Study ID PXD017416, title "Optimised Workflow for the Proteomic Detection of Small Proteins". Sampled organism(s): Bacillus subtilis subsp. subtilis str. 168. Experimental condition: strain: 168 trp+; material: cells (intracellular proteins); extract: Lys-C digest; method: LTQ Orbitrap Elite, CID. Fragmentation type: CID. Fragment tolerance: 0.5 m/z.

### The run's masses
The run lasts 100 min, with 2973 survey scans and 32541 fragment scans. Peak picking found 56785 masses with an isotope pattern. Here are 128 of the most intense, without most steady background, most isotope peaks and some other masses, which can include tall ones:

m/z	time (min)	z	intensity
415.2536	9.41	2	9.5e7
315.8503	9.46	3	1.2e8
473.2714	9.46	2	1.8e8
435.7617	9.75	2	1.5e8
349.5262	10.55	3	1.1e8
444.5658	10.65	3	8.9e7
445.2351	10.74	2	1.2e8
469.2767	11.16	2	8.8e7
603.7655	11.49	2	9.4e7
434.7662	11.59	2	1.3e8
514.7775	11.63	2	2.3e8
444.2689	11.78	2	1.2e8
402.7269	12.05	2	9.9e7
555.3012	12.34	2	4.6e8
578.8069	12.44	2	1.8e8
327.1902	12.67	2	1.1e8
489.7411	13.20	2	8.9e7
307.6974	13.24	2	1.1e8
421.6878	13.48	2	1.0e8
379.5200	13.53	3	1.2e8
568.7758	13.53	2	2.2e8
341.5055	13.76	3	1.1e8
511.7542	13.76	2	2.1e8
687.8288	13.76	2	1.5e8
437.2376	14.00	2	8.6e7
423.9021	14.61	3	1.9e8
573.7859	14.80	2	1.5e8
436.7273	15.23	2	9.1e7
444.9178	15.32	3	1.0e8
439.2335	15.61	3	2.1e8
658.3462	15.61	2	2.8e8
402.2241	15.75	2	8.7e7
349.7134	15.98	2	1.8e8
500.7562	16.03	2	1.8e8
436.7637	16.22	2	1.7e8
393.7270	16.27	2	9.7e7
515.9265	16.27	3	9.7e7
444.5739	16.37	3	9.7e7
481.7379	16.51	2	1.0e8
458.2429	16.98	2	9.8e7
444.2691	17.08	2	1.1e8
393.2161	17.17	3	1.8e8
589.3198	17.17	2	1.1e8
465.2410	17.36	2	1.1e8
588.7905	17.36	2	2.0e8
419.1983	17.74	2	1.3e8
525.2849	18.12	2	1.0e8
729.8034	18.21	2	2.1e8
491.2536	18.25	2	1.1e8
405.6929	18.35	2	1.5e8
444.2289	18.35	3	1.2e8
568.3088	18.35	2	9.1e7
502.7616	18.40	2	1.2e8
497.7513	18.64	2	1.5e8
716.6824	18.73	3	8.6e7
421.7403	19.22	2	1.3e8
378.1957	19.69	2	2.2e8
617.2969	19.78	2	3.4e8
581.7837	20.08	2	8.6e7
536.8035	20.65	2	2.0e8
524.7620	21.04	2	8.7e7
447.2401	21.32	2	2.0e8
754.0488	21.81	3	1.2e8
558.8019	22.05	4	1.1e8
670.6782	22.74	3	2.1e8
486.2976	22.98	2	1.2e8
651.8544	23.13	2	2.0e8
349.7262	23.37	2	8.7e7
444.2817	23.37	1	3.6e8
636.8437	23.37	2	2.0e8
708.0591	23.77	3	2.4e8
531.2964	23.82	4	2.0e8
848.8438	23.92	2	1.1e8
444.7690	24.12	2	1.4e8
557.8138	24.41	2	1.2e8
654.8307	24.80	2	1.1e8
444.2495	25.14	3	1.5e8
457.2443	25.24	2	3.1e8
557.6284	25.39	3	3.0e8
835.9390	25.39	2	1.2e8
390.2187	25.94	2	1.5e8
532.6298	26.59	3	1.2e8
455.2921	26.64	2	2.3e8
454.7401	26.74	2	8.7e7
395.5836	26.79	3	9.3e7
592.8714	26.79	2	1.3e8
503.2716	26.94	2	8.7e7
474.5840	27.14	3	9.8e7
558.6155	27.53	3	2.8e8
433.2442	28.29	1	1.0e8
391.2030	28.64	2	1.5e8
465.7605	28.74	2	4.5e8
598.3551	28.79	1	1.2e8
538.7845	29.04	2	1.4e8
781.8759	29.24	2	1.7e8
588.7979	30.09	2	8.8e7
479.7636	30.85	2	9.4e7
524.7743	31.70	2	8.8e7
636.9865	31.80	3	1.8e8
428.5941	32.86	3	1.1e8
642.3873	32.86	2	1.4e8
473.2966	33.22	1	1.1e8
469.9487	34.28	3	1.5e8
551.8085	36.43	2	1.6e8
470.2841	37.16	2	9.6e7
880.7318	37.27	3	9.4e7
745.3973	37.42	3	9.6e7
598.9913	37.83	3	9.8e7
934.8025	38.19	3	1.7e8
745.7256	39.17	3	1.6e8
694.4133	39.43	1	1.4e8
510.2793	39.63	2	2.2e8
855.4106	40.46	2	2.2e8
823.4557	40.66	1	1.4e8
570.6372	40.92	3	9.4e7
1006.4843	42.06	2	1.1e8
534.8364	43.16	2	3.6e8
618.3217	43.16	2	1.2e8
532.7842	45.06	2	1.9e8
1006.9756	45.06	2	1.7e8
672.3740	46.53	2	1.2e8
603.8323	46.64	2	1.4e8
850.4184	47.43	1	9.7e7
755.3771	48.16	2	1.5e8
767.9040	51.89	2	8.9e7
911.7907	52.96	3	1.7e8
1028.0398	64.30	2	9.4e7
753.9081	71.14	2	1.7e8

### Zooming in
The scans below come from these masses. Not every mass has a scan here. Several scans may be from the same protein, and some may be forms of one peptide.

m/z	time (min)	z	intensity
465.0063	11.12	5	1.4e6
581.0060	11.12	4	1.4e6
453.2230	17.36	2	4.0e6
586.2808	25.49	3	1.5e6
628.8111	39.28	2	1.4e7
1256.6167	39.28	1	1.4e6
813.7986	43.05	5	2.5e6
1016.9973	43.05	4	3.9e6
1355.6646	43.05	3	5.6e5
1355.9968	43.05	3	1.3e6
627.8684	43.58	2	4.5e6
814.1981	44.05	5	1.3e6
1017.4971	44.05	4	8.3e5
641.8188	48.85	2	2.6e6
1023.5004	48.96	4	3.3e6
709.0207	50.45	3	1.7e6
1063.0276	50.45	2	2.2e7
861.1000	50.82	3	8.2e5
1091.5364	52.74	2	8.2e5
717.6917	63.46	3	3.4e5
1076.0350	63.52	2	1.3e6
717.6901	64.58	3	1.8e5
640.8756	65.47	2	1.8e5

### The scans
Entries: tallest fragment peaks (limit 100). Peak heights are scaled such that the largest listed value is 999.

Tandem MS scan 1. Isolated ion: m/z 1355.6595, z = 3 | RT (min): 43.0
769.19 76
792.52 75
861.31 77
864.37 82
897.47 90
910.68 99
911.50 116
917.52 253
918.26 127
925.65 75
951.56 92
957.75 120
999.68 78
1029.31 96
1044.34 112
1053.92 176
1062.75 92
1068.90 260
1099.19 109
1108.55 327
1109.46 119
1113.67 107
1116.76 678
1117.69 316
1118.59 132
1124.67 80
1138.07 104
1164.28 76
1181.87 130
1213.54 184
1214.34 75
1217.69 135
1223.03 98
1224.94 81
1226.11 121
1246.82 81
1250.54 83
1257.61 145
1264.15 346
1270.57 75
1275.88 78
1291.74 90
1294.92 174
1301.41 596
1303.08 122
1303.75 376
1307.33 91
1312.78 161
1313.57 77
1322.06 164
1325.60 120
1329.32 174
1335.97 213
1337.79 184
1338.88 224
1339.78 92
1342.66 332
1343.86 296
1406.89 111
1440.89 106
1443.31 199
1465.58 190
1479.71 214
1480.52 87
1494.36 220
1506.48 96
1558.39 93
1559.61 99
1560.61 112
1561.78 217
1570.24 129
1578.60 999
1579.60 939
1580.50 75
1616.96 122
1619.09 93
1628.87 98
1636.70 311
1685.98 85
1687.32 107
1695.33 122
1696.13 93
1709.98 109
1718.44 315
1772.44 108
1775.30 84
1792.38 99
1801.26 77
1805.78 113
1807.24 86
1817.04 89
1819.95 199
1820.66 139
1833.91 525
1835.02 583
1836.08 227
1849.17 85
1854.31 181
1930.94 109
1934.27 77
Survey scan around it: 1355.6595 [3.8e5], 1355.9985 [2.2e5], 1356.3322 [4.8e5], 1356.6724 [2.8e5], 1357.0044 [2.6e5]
Possible sequences:
#1 LANEGFYDGLTFHRVIPGFVSQGGC[Carbamidomethyl]PHGTGTGGPGYTIK (confidence 90%)
From: Peptidyl-prolyl cis-trans isomerase B (ppiB, P35137)
Annotation: y8 at 792.52 | y12 at 1108.55 | y14 at 1342.66 | y16 at 1559.61 | y23²⁺ at 1116.76 | y31²⁺ at 1578.60 | b13 at 1465.58 | b16 at 1833.91 | b16²⁺ at 917.52 | b29²⁺ at 1558.39 | y14-NH3 at 1325.60 | y20 or b17 at 1930.94 | y12 13C at 1109.46 | y16 13C at 1560.61 | b16 13C at 1835.02

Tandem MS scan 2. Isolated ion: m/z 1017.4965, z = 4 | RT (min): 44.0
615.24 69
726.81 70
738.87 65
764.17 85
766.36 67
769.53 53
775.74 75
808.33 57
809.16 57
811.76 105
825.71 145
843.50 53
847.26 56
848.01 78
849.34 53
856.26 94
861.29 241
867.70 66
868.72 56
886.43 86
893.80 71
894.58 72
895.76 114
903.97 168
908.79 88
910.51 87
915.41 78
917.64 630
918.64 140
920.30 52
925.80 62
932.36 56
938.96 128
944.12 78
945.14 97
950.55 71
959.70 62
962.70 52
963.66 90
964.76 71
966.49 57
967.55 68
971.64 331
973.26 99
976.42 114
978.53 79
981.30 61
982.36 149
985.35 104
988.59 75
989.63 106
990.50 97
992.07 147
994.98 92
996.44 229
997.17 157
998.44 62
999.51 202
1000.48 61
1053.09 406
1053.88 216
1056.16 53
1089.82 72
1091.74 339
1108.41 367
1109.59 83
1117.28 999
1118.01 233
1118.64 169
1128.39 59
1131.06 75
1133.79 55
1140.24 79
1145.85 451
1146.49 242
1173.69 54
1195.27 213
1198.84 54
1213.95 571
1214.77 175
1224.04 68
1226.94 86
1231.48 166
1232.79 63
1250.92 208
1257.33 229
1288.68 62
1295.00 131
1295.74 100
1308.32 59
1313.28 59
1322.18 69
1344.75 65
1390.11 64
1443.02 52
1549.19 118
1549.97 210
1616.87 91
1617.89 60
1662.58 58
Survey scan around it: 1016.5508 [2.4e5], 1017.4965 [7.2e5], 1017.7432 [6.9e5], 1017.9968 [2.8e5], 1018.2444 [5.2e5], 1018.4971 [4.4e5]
Possible sequences:
#1 LAN[Deamidated]EGFYDGLTFHRVIPGFVSQGGC[Carbamidomethyl]PHGTGTGGPGYTIK isolated at M+1 (confidence 55%)
#2 LANEGFYDGLTFHRVIPGFVSQ[Deamidated]GGC[Carbamidomethyl]PHGTGTGGPGYTIK isolated at M+1 (confidence 25%)
#3 LAN[Deamidated]EGFYDGLTFHRVIPGFVSQ[Deamidated]GGC[Carbamidomethyl]PHGTGTGGPGYTIK (confidence 5%)
Deamidation and a 13C precursor both add about 1 Da.
From: Peptidyl-prolyl cis-trans isomerase B (ppiB, P35137)
Annotation for the leading candidate: y10 at 950.55 | y12 at 1108.41 | y17 at 1616.87 | y28²⁺ at 1443.02 | y37³⁺ at 1295.00 | b18²⁺ at 994.98 | b20²⁺ at 1118.01 | b6-H2O at 615.24 | y30²⁺ or b29-H2O²⁺ at 1549.97 | y12 13C at 1109.59 | y17 13C at 1617.89

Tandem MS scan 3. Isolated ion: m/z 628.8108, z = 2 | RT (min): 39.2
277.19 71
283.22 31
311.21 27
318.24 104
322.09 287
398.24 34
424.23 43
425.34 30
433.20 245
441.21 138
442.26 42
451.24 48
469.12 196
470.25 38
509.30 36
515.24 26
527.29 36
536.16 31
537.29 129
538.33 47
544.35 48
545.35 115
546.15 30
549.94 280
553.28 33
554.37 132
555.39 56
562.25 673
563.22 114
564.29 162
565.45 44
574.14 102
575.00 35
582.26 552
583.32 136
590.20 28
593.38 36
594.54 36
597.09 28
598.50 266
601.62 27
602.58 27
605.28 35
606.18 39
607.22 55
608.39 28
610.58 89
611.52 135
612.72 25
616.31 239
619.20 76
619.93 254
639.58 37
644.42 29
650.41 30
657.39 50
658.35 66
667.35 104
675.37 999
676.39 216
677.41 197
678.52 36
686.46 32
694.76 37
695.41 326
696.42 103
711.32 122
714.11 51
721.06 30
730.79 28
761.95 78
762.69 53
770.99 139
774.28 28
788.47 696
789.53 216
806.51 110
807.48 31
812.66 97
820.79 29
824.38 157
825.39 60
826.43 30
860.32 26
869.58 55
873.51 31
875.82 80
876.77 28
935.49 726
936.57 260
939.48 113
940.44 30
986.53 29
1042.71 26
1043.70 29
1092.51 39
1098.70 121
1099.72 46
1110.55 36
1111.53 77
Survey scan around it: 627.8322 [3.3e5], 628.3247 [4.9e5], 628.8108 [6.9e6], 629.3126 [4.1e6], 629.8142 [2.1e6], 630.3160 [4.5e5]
Possible sequences:
#1 TGYFLLEDGNK (confidence 99%)
From: Peptidyl-prolyl cis-trans isomerase B (ppiB, P35137)
Annotation: y3 at 318.24 | y4 at 433.20 | y5 at 562.25 | y6 at 675.37 | y7 at 788.47 | y8 at 935.49 | y9²⁺ at 549.94 | b3 at 322.09 | b4 at 469.12 | b5 at 582.26 | b6 at 695.41 | b7 at 824.38 | b8 at 939.48 | b10 at 1110.55 | y6-H2O at 657.39 | y6-NH3 at 658.35 | b4-H2O at 451.24 | b5-H2O at 564.29 | b10-H2O at 1092.51 | a4 at 441.21 | a6 at 667.35 | precursor-H2O²⁺ at 619.93 | b4 13C at 470.25 | y5 13C at 563.22 | b5-H2O 13C at 565.45 | b5 13C at 583.32 | y6 13C at 676.39 | b6 13C at 696.42 | y7 13C at 789.53 | b7 13C at 825.39 | y8 13C at 936.57 | b8 13C at 940.44

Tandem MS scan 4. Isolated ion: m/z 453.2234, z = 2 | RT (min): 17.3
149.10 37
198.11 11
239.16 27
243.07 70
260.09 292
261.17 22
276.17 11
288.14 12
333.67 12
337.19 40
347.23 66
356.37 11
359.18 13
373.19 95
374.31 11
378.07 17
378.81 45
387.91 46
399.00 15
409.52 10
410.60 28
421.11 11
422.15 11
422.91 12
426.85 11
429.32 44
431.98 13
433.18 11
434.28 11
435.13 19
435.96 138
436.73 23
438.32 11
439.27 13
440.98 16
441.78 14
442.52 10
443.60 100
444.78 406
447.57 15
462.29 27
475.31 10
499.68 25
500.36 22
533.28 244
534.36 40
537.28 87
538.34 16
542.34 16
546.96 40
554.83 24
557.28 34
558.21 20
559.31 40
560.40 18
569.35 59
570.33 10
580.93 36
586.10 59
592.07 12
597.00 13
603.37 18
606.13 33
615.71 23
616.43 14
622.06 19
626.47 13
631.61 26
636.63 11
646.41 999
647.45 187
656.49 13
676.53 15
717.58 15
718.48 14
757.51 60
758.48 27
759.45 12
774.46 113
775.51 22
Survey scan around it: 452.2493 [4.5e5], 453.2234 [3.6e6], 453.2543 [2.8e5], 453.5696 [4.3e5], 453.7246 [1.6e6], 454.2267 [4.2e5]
Possible sequences:
#1 MQLADAEK (confidence 99%)
From: Uncharacterized protein YvdC (yvdC, O32263)
Annotation: y3 at 347.23 | y4 at 462.29 | y5 at 533.28 | y6 at 646.41 | y7 at 774.46 | y7²⁺ at 387.91 | b2 at 260.09 | b3 at 373.19 | b5 at 559.31 | b2-NH3 at 243.07 | b3 13C at 374.31 | y5 13C at 534.36 | b5 13C at 560.40 | y6 13C at 647.45 | y7 13C at 775.51

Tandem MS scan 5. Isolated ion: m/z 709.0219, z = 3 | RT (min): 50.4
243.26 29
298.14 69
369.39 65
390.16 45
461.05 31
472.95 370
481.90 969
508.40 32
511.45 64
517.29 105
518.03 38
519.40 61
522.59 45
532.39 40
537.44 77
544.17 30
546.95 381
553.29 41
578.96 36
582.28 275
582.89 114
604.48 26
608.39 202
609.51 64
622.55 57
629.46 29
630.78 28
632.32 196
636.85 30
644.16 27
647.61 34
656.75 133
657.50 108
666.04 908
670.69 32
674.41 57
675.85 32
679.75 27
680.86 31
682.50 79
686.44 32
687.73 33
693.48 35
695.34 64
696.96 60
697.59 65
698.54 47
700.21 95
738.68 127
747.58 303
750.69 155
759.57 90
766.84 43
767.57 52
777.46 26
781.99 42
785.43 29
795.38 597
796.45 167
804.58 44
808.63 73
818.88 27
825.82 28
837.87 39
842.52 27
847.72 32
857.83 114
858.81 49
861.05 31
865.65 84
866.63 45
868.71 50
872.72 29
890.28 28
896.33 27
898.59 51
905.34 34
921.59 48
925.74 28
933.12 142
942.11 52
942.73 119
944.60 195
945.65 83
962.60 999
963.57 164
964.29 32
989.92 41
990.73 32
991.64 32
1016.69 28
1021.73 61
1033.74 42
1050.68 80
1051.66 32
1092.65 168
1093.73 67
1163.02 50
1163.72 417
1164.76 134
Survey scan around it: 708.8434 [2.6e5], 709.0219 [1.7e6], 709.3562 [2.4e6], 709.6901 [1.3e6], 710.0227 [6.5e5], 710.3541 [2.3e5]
Possible sequences:
#1 IEFELYPEAAPGTVANFEK (confidence 99%)
From: Peptidyl-prolyl cis-trans isomerase B (ppiB, P35137)
Annotation: y4 at 537.44 | y5 at 608.39 | y7 at 808.63 | y8 at 865.65 | y9 at 962.60 | y9²⁺ at 481.90 | y10 at 1033.74 | y10²⁺ at 517.29 | y13²⁺ at 666.04 | y14²⁺ at 747.58 | b2 at 243.26 | b3 at 390.16 | b5 at 632.32 | b9 at 1092.65 | b9²⁺ at 546.95 | b10 at 1163.72 | b10²⁺ at 582.28 | b14²⁺ at 759.57 | y9-H2O at 944.60 | y9-H2O²⁺ at 472.95 | y14-H2O²⁺ at 738.68 | y17-H2O²⁺ at 933.12 | b14-H2O²⁺ at 750.69 | b6 or b15²⁺ at 795.38 | y5 13C at 609.51 | y8 13C at 866.63 | y9-H2O 13C at 945.65 | y9 13C at 963.57 | b9 13C at 1093.73 | b10 13C at 1164.76

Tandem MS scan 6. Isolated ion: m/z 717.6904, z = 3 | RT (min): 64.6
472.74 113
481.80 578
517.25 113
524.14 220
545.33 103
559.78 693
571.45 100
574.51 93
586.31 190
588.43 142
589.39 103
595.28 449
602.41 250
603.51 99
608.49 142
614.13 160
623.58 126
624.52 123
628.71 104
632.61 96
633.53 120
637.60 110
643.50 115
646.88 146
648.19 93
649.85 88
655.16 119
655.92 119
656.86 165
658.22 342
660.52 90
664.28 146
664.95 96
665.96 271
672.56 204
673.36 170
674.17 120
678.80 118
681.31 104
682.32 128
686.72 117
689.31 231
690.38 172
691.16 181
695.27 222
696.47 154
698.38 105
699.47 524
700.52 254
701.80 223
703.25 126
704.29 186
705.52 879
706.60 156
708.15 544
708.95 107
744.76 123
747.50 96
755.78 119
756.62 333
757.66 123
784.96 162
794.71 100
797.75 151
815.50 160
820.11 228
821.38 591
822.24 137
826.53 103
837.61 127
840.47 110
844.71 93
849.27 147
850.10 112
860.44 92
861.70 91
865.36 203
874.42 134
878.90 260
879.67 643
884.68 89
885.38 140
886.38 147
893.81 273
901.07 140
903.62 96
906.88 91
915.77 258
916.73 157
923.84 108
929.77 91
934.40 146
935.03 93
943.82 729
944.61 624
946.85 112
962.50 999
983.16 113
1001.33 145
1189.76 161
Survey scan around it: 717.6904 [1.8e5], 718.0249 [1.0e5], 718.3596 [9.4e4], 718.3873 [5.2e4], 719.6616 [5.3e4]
Possible sequences:
#1 [Delta:H(2)C(2)]-IEFELYPEAAPGTVANFEK (confidence 40%)
From: Peptidyl-prolyl cis-trans isomerase B (ppiB, P35137), if the peptide is right
Annotation: y8 at 865.36 | y9 at 962.50 | y9²⁺ at 481.80 | y13²⁺ at 665.96 | y14²⁺ at 747.50 | b4 at 545.33 | b5 at 658.22 | b6 at 821.38 | b9²⁺ at 559.78 | b10²⁺ at 595.28 | b12²⁺ at 672.56 | y10²⁺ or a4 at 517.25 | b6 13C at 822.24

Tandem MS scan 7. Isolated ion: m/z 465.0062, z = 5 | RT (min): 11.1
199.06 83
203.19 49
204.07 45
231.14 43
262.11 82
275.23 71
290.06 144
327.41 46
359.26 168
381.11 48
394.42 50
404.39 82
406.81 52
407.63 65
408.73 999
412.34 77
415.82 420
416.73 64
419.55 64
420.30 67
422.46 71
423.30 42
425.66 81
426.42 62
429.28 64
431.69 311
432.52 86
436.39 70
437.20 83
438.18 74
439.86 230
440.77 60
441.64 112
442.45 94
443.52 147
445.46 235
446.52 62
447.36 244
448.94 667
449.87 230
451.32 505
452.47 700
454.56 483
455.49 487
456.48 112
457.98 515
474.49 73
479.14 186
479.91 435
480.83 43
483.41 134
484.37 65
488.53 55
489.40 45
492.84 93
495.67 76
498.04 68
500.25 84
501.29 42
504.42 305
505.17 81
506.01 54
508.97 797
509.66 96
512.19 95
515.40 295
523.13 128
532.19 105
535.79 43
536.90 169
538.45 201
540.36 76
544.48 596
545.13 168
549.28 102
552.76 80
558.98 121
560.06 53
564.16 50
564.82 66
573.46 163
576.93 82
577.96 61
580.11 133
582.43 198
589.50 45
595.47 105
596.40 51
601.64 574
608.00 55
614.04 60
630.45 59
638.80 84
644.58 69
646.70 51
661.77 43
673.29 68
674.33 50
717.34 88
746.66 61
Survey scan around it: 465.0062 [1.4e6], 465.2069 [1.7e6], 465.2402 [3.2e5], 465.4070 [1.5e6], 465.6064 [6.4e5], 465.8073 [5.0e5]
Possible sequences:
#1 C[Carbamidomethyl]ETEGNPHTHEAGALSM[Oxidation]AHAGK (confidence 95%)
From: Peptidyl-prolyl cis-trans isomerase B (ppiB, P35137)
Annotation: y3 at 275.23 | y4 at 412.34 | y5 at 483.41 | y6 at 630.45 | y7 at 717.34 | y8²⁺ at 415.82 | y9²⁺ at 451.32 | y10²⁺ at 479.91 | y11²⁺ at 515.40 | y12²⁺ at 580.11 | y16³⁺ at 544.48 | y18³⁺ at 601.64 | b2 at 290.06 | b11³⁺ at 431.69 | b12³⁺ at 455.49 | a2 at 262.11 | b10²⁺ or y17³⁺ at 582.43

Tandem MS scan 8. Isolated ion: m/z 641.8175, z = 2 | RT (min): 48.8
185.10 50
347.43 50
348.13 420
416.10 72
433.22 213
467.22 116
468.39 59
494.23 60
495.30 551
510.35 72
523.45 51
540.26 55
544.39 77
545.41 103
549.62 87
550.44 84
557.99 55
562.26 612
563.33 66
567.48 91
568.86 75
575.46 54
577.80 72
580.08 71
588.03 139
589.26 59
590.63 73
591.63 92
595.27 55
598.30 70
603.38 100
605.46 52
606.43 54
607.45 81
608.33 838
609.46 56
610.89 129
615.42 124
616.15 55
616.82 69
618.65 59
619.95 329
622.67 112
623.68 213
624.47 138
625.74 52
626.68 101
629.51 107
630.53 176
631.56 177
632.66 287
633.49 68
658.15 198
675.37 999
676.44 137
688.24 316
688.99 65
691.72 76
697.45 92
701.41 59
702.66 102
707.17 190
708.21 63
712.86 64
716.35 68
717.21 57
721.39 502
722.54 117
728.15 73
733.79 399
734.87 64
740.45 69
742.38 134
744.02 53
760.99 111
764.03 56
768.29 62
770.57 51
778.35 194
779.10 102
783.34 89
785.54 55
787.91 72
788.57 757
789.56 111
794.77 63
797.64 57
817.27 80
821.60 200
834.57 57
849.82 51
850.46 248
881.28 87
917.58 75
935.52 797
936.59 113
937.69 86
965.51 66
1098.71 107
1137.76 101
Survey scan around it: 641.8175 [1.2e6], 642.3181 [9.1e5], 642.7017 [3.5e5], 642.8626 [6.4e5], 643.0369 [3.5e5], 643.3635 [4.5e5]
Relative to scan 3, the neutral mass is about 26.01 Da heavier. Shared peaks include scan 3's y4, y5, y6, y7 and y8. Moved by the same mass: that scan's b3 to 348.13, b4 to 495.30, b5 to 608.33, b6 to 721.39, b7 to 850.46.
Possible sequences:
#1 [Delta:H(2)C(2)]-TGYFLLEDGNK (confidence 90%)
From: Peptidyl-prolyl cis-trans isomerase B (ppiB, P35137)
Annotation: y4 at 433.22 | y5 at 562.26 | y6 at 675.37 | y7 at 788.57 | y8 at 935.52 | y9 at 1098.71 | b2 at 185.10 | b3 at 348.13 | b4 at 495.30 | b5 at 608.33 | b6 at 721.39 | b7 at 850.46 | b8 at 965.51 | y4-NH3 at 416.10 | y8-H2O at 917.58 | a4 at 467.22 | y5 13C at 563.33 | b5 13C at 609.46 | y6 13C at 676.44 | b6 13C at 722.54 | y7 13C at 789.56 | y8 13C at 936.59

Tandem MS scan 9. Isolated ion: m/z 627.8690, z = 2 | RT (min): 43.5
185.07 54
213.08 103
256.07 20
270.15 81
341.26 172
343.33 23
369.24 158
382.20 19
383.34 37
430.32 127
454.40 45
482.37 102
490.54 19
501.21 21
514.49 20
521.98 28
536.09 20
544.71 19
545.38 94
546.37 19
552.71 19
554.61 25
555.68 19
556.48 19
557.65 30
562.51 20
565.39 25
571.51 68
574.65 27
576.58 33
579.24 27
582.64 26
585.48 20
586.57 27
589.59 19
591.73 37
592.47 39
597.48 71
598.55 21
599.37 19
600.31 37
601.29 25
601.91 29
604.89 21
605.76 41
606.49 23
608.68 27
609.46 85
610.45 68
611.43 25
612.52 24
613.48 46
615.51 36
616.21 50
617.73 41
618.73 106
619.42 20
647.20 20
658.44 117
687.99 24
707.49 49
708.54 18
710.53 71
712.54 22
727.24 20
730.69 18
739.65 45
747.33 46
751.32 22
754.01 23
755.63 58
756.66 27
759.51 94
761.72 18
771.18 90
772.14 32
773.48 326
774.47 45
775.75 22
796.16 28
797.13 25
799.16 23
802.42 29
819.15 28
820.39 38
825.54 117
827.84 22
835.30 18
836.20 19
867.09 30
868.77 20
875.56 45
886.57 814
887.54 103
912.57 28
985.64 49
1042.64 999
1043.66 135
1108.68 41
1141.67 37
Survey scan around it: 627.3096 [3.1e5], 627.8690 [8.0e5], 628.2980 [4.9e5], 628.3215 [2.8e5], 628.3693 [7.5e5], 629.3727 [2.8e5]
Possible sequences:
#1 IVGVLDIDSPVK (confidence 99%)
From: Protein YtsP (ytsP, O34553)
Annotation: y3 at 343.33 | y4 at 430.32 | y5 at 545.38 | y6 at 658.44 | y7 at 773.48 | y8 at 886.57 | y9 at 985.64 | y10 at 1042.64 | y11 at 1141.67 | b2 at 213.08 | b3 at 270.15 | b4 at 369.24 | b5 at 482.37 | b6 at 597.48 | b7 at 710.53 | b8 at 825.54 | b9 at 912.57 | b11 at 1108.68 | a4 at 341.26 | a5 at 454.40 | precursor-H2O²⁺ at 618.73 | y5 13C at 546.37 | b6 13C at 598.55 | y7 13C at 774.47 | y8 13C at 887.54 | y10 13C at 1043.66

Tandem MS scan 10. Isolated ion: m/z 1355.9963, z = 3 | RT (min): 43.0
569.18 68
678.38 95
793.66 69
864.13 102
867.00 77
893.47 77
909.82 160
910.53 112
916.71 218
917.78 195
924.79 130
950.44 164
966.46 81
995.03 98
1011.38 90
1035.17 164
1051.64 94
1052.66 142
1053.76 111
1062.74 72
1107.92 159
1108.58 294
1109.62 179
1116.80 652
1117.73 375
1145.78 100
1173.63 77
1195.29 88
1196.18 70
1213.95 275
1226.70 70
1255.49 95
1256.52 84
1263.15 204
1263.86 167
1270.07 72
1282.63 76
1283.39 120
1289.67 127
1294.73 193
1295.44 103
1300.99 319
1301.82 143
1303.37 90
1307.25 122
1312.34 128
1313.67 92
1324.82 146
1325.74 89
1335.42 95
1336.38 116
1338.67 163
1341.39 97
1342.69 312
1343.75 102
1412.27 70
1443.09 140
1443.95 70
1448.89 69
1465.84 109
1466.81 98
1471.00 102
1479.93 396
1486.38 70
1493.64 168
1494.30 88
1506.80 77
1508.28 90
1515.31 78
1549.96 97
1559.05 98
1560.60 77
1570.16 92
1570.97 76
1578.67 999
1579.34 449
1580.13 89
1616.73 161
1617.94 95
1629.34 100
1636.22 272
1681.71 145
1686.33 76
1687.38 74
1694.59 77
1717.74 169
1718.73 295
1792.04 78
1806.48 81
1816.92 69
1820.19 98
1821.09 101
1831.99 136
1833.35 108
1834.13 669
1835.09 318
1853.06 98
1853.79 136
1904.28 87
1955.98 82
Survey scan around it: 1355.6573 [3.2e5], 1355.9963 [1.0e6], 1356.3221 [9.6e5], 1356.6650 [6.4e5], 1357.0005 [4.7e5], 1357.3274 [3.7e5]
Relative to scan 1, the neutral mass is about 1.01 Da heavier. Shared peaks include that scan's b16, y12, y14, y23²⁺ and y31²⁺.
Possible sequences:
#1 LANEGFYDGLTFHRVIPGFVSQ[Deamidated]GGC[Carbamidomethyl]PHGTGTGGPGYTIK (confidence 75%)
#2 LANEGFYDGLTFHR[Deamidated]VIPGFVSQGGC[Carbamidomethyl]PHGTGTGGPGYTIK (confidence 5%)
Positional isomers that this scan does not fully resolve.
From: Peptidyl-prolyl cis-trans isomerase B (ppiB, P35137), if the peptide is right
Annotation for the leading candidate: y6 at 678.38 | y9 at 893.47 | y11 at 1051.64 | y12 at 1108.58 | y14 at 1342.69 | y17 at 1616.73 | y23²⁺ at 1116.80 | y24²⁺ at 1173.63 | y26²⁺ at 1300.99 | y28²⁺ at 1443.09 | y29²⁺ at 1493.64 | y31²⁺ at 1578.67 | y32²⁺ at 1636.22 | y33²⁺ at 1717.74 | y35²⁺ at 1820.19 | b8 at 910.53 | b16 at 1834.13 | b24²⁺ at 1282.63 | b27²⁺ at 1479.93 | b28²⁺ at 1508.28 | b29²⁺ at 1559.05 | b16-NH3 at 1816.92 | y10 or b9-NH3 at 950.44 | y20²⁺ or b17²⁺ at 966.46 | y12 13C at 1109.62 | y14 13C at 1343.75 | b16 13C at 1835.09

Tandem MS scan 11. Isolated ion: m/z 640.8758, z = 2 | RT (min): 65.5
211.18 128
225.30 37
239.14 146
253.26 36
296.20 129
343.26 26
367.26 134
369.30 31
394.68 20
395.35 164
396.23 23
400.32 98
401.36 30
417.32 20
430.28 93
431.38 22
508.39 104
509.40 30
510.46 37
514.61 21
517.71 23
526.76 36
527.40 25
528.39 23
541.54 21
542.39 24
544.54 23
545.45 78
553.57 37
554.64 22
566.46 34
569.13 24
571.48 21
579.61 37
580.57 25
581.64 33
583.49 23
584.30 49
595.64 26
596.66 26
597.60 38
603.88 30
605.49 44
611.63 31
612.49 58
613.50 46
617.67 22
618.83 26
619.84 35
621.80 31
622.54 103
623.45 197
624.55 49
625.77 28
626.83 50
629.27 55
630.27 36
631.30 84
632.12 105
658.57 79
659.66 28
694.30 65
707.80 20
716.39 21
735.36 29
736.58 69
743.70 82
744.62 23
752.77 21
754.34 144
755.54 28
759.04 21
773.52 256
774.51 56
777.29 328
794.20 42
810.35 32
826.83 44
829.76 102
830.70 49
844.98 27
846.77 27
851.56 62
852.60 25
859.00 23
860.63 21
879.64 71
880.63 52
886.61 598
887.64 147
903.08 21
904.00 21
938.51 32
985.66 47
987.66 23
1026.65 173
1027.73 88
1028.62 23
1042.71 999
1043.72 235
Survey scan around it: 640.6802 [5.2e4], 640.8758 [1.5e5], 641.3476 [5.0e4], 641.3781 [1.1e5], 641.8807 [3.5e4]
Relative to scan 9, the neutral mass is about 26.01 Da heavier. The peaks in common include that scan's y3, y4, y5, y7, y8, y9 and y10. Moved by the same mass: scan 9's b2 to 239.14, b3 to 296.20, b4 to 395.35, b5 to 508.39, b6 to 623.45.
Possible sequences:
#1 [Delta:H(2)C(2)]-IVGVLDIDSPVK (confidence 85%)
From: Protein YtsP (ytsP, O34553)
Annotation: y3 at 343.26 | y4 at 430.28 | y5 at 545.45 | y7 at 773.52 | y8 at 886.61 | y9 at 985.66 | y10 at 1042.71 | b2 at 239.14 | b3 at 296.20 | b4 at 395.35 | b5 at 508.39 | b6 at 623.45 | b7 at 736.58 | b8 at 851.56 | b9 at 938.51 | y5-H2O at 527.40 | b6-H2O at 605.49 | a2 at 211.18 | a4 at 367.26 | precursor-H2O²⁺ at 632.12 | b4 13C at 396.23 | y4 13C at 431.38 | b5 13C at 509.40 | b6 13C at 624.55 | y7 13C at 774.51 | b8 13C at 852.60 | y8 13C at 887.64 | y10 13C at 1043.72

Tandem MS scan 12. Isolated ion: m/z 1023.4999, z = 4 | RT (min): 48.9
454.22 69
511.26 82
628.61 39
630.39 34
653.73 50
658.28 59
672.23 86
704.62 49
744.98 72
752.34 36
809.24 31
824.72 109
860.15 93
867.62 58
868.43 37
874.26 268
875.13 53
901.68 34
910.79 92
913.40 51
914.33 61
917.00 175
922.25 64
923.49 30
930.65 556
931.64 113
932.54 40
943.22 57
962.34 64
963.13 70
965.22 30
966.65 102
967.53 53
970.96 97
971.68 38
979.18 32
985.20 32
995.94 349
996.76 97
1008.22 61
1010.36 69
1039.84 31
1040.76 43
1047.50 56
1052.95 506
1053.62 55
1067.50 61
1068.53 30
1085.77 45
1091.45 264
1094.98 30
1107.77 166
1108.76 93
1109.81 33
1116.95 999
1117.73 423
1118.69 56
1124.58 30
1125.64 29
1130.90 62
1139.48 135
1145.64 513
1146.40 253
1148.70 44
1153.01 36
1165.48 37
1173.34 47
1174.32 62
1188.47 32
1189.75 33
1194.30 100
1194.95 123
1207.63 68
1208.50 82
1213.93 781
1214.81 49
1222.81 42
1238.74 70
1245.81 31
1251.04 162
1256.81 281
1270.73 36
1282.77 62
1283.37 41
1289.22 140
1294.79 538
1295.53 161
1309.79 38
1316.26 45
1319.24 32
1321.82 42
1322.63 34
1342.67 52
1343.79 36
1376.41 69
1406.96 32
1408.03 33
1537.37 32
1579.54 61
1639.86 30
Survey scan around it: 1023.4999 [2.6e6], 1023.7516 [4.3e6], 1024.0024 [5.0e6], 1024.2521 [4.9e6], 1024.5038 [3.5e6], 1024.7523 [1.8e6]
Compared with scan 1, the neutral mass is about 26.01 Da heavier. The peaks in common include scan 1's y14 and y23²⁺. Shifted by that mass, divided by the ion's charge: scan 1's b16²⁺ to 930.65.
Possible sequences:
#1 [Delta:H(2)C(2)]-LANEGFYDGLTFHRVIPGFVSQGGC[Carbamidomethyl]PHGTGTGGPGYTIK (confidence 85%)
From: Peptidyl-prolyl cis-trans isomerase B (ppiB, P35137)
Annotation: y14 at 1342.67 | y23²⁺ at 1116.95 | y25²⁺ at 1222.81 | y29³⁺ at 995.94 | y31³⁺ at 1052.95 | y33³⁺ at 1145.64 | y34³⁺ at 1194.30 | b4 at 454.22 | b5 at 511.26 | b6 at 658.28 | b11 at 1207.63 | b14²⁺ at 824.72 | b15²⁺ at 874.26 | b16²⁺ at 930.65 | b24²⁺ at 1295.53 | y12-NH3 at 1091.45 | y23-H2O²⁺ at 1107.77 | y14²⁺ or b18³⁺ at 672.23 | y14 13C at 1343.79

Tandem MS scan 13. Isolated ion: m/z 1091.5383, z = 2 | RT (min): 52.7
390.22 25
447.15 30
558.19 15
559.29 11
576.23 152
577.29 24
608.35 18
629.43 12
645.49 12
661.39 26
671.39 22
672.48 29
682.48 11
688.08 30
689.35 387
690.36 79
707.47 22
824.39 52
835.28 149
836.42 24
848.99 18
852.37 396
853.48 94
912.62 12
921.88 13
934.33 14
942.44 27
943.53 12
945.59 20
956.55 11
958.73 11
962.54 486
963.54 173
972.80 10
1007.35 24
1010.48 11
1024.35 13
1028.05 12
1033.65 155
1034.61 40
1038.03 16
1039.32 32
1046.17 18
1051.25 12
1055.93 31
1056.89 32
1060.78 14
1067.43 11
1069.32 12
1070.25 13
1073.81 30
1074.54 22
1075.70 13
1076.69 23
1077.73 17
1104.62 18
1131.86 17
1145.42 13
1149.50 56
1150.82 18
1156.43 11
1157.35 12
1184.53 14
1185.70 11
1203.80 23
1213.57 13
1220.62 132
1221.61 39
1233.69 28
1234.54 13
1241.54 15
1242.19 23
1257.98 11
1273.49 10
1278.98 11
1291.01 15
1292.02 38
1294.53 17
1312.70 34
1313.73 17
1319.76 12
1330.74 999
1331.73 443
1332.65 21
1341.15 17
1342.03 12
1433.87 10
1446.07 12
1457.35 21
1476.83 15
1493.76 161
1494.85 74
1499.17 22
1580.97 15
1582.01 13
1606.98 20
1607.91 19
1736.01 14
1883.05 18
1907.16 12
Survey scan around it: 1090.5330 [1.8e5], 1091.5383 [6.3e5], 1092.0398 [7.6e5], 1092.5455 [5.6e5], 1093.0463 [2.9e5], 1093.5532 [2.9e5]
Compared with scan 5, this peptide measures about 57.02 Da heavier. The peaks in common include scan 5's y9 and y10. Moved by the same mass: that scan's b3 to 447.15, b5 to 689.35, b9 to 1149.50, b10 to 1220.62.
Possible sequences:
#1 [Carbamidomethyl]-IEFELYPEAAPGTVANFEK (confidence 50%)
#2 IE[Carbamidomethyl]FELYPEAAPGTVANFEK (confidence 20%)
Positional isomers that this scan does not fully resolve.
From: Peptidyl-prolyl cis-trans isomerase B (ppiB, P35137), if the peptide is right
Annotation for the leading candidate: y6 at 707.47 | y9 at 962.54 | y10 at 1033.65 | y12 at 1233.69 | y13 at 1330.74 | y14 at 1493.76 | y17²⁺ at 942.44 | b3 at 447.15 | b4 at 576.23 | b5 at 689.35 | b6 at 852.37 | b9 at 1149.50 | b10 at 1220.62 | y13-H2O at 1312.70 | b5-H2O at 671.39 | a5 at 661.39 | a6 at 824.39 | b4 13C at 577.29 | b6 13C at 853.48 | y9 13C at 963.54 | y10 13C at 1034.61 | b10 13C at 1221.61 | y12 13C at 1234.54 | y13 13C at 1331.73 | y14 13C at 1494.85

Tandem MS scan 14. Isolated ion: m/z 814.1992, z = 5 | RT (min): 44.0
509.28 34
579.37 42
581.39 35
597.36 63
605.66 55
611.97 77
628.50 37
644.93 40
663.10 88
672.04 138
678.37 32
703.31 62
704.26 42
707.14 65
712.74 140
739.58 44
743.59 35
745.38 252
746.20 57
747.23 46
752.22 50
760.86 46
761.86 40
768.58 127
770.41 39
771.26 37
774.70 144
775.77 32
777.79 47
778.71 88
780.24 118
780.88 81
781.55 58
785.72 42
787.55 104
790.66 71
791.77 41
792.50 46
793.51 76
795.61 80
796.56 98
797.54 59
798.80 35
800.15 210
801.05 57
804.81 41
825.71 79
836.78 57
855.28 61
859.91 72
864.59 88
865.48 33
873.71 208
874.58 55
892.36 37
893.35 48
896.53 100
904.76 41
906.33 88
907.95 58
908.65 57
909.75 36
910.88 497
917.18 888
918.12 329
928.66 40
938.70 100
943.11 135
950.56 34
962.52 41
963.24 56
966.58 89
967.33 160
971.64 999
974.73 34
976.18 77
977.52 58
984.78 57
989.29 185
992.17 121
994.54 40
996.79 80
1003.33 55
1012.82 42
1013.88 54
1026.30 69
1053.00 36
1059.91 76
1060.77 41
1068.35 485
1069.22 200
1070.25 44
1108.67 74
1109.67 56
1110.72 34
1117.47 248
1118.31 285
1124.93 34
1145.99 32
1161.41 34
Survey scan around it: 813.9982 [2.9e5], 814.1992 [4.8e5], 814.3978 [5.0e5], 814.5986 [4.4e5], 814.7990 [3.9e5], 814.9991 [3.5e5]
Possible sequences:
#1 LANEGFYDGLTFHRVIPGFVSQ[Deamidated]GGC[Carbamidomethyl]PHGTGTGGPGYTIK isolated at M+1 (confidence 60%)
#2 LAN[Deamidated]EGFYDGLTFHRVIPGFVSQGGC[Carbamidomethyl]PHGTGTGGPGYTIK isolated at M+1 (confidence 20%)
From: Peptidyl-prolyl cis-trans isomerase B (ppiB, P35137), if the peptide is right
Annotation for the leading candidate: y5 at 581.39 | y6 at 678.37 | y8 at 792.50 | y14²⁺ at 672.04 | y19²⁺ at 917.18 | y20²⁺ at 966.58 | b9 at 967.33 | b21³⁺ at 774.70 | y22³⁺ or b19³⁺ at 712.74 | y23³⁺ or b20³⁺ at 745.38 | b19²⁺ or y22²⁺ at 1068.35 | b20²⁺ or y23²⁺ at 1117.47

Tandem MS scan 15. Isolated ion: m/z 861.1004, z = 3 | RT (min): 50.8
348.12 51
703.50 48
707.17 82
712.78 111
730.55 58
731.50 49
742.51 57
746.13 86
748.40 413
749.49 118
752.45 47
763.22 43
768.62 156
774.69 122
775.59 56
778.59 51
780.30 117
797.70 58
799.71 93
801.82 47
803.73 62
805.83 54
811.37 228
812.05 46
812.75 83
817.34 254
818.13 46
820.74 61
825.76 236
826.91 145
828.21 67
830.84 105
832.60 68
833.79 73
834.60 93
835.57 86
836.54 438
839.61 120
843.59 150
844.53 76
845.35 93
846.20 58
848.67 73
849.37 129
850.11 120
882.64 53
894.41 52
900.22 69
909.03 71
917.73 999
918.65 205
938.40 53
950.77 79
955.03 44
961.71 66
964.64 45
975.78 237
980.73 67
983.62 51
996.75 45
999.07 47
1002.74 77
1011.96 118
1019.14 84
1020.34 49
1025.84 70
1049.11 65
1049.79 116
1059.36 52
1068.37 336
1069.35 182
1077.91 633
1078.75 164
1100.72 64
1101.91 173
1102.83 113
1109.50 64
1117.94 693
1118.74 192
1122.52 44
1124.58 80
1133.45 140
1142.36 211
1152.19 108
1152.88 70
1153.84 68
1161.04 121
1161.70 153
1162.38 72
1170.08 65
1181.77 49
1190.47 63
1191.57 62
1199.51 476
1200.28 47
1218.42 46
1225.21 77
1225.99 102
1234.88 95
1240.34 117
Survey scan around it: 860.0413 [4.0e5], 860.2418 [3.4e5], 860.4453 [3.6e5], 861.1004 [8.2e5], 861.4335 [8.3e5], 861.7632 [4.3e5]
Possible sequences:
#1 LANEGFYDGLTFHRVIPGFVSQGG (confidence 99%)
From: Peptidyl-prolyl cis-trans isomerase B (ppiB, P35137)
Annotation: y4 at 348.12 | y8 at 748.40 | y16²⁺ at 836.54 | y18²⁺ at 975.78 | y19²⁺ at 1049.11 | y20²⁺ at 1077.91 | y21²⁺ at 1142.36 | y22²⁺ at 1199.51 | y23²⁺ at 1234.88 | b14²⁺ at 811.37 | b16²⁺ at 917.73 | b19²⁺ at 1068.37 | b20²⁺ at 1117.94 | b21²⁺ at 1161.04 | b21³⁺ at 774.69 | b22²⁺ at 1225.21 | b21-H2O²⁺ at 1152.19 | y8 13C at 749.49

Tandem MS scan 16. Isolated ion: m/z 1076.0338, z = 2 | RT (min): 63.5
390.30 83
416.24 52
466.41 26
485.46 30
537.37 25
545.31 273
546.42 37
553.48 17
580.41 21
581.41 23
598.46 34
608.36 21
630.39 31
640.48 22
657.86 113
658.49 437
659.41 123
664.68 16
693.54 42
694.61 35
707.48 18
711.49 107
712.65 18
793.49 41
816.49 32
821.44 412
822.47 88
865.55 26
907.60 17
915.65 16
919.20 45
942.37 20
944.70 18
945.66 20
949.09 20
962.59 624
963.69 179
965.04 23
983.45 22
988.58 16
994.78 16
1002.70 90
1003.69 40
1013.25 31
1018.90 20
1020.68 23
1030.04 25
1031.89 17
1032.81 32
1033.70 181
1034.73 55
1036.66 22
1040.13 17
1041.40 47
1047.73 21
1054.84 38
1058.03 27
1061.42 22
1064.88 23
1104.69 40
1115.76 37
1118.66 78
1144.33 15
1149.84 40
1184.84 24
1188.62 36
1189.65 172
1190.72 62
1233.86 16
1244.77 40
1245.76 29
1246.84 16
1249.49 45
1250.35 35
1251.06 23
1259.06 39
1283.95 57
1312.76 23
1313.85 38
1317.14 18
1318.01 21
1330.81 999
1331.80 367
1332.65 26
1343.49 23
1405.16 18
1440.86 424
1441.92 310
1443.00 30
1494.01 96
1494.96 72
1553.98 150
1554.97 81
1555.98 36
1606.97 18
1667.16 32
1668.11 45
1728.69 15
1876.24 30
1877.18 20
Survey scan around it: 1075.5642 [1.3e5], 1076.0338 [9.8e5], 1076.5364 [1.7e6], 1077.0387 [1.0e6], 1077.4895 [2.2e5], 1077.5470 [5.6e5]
Relative to scan 5, this peptide measures about 26.01 Da heavier. The peaks in common include scan 5's y4, y5, y8, y9 and y10. Shifted by that mass: scan 5's b3 to 416.24, b5 to 658.49, b9 to 1118.66, b10 to 1189.65.
Possible sequences:
#1 [Delta:H(2)C(2)]-IEFELYPEAAPGTVANFEK (confidence 90%)
From: Peptidyl-prolyl cis-trans isomerase B (ppiB, P35137)
Annotation: y4 at 537.37 | y5 at 608.36 | y6 at 707.48 | y8 at 865.55 | y9 at 962.59 | y10 at 1033.70 | y11 at 1104.69 | y13 at 1330.81 | y14 at 1494.01 | b3 at 416.24 | b4 at 545.31 | b5 at 658.49 | b6 at 821.44 | b8 at 1047.73 | b9 at 1118.66 | b10 at 1189.65 | y13-H2O at 1312.76 | b5-H2O at 640.48 | a5 at 630.39 | a6 at 793.49 | b4 13C at 546.42 | b5 13C at 659.41 | b6 13C at 822.47 | y9 13C at 963.69 | y10 13C at 1034.73 | b10 13C at 1190.72 | y13 13C at 1331.80 | y14 13C at 1494.96

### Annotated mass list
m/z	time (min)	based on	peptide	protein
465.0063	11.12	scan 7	C[Carbamidomethyl]ETEGNPHTHEAGALSM[Oxidation]AHAGK	ppiB
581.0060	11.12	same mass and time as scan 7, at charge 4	C[Carbamidomethyl]ETEGNPHTHEAGALSM[Oxidation]AHAGK	ppiB
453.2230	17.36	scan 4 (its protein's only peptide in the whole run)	MQLADAEK	yvdC (rests on one peptide)
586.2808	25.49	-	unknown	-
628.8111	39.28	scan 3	TGYFLLEDGNK	ppiB
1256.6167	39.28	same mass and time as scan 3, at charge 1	TGYFLLEDGNK	ppiB
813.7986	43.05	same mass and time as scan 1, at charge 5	LANEGFYDGLTFHRVIPGFVSQGGC[Carbamidomethyl]PHGTGTGGPGYTIK	ppiB
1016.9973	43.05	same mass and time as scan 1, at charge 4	LANEGFYDGLTFHRVIPGFVSQGGC[Carbamidomethyl]PHGTGTGGPGYTIK	ppiB
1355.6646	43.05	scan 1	LANEGFYDGLTFHRVIPGFVSQGGC[Carbamidomethyl]PHGTGTGGPGYTIK	ppiB
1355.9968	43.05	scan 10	LANEGFYDGLTFHRVIPGFVSQ[Deamidated]GGC[Carbamidomethyl]PHGTGTGGPGYTIK (uncertain)	ppiB, if the peptide is right
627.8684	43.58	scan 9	IVGVLDIDSPVK	ytsP
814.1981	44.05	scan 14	LANEGFYDGLTFHRVIPGFVSQ[Deamidated]GGC[Carbamidomethyl]PHGTGTGGPGYTIK isolated at M+1 (uncertain)	ppiB, if the peptide is right
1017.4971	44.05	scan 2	LAN[Deamidated]EGFYDGLTFHRVIPGFVSQGGC[Carbamidomethyl]PHGTGTGGPGYTIK isolated at M+1 (uncertain)	ppiB
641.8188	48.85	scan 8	[Delta:H(2)C(2)]-TGYFLLEDGNK	ppiB
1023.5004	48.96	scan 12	[Delta:H(2)C(2)]-LANEGFYDGLTFHRVIPGFVSQGGC[Carbamidomethyl]PHGTGTGGPGYTIK	ppiB
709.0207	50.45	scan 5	IEFELYPEAAPGTVANFEK	ppiB
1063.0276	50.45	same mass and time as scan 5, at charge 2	IEFELYPEAAPGTVANFEK	ppiB
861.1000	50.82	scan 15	LANEGFYDGLTFHRVIPGFVSQGG	ppiB
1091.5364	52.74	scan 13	[Carbamidomethyl]-IEFELYPEAAPGTVANFEK (uncertain)	ppiB, if the peptide is right
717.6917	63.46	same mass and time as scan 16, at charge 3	[Delta:H(2)C(2)]-IEFELYPEAAPGTVANFEK	ppiB
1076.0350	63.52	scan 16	[Delta:H(2)C(2)]-IEFELYPEAAPGTVANFEK	ppiB
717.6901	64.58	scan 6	[Delta:H(2)C(2)]-IEFELYPEAAPGTVANFEK (only a guess)	ppiB, if the peptide is right
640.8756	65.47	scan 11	[Delta:H(2)C(2)]-IVGVLDIDSPVK	ytsP

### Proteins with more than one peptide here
- Scans 1, 2, 3, 5, 7, 8, 12, 15 and 16: 5 peptides of Peptidyl-prolyl cis-trans isomerase B (ppiB, P35137). These scans cover residues 3-93 of its 143 residues. Scans 6, 10, 13 and 14 may belong here too.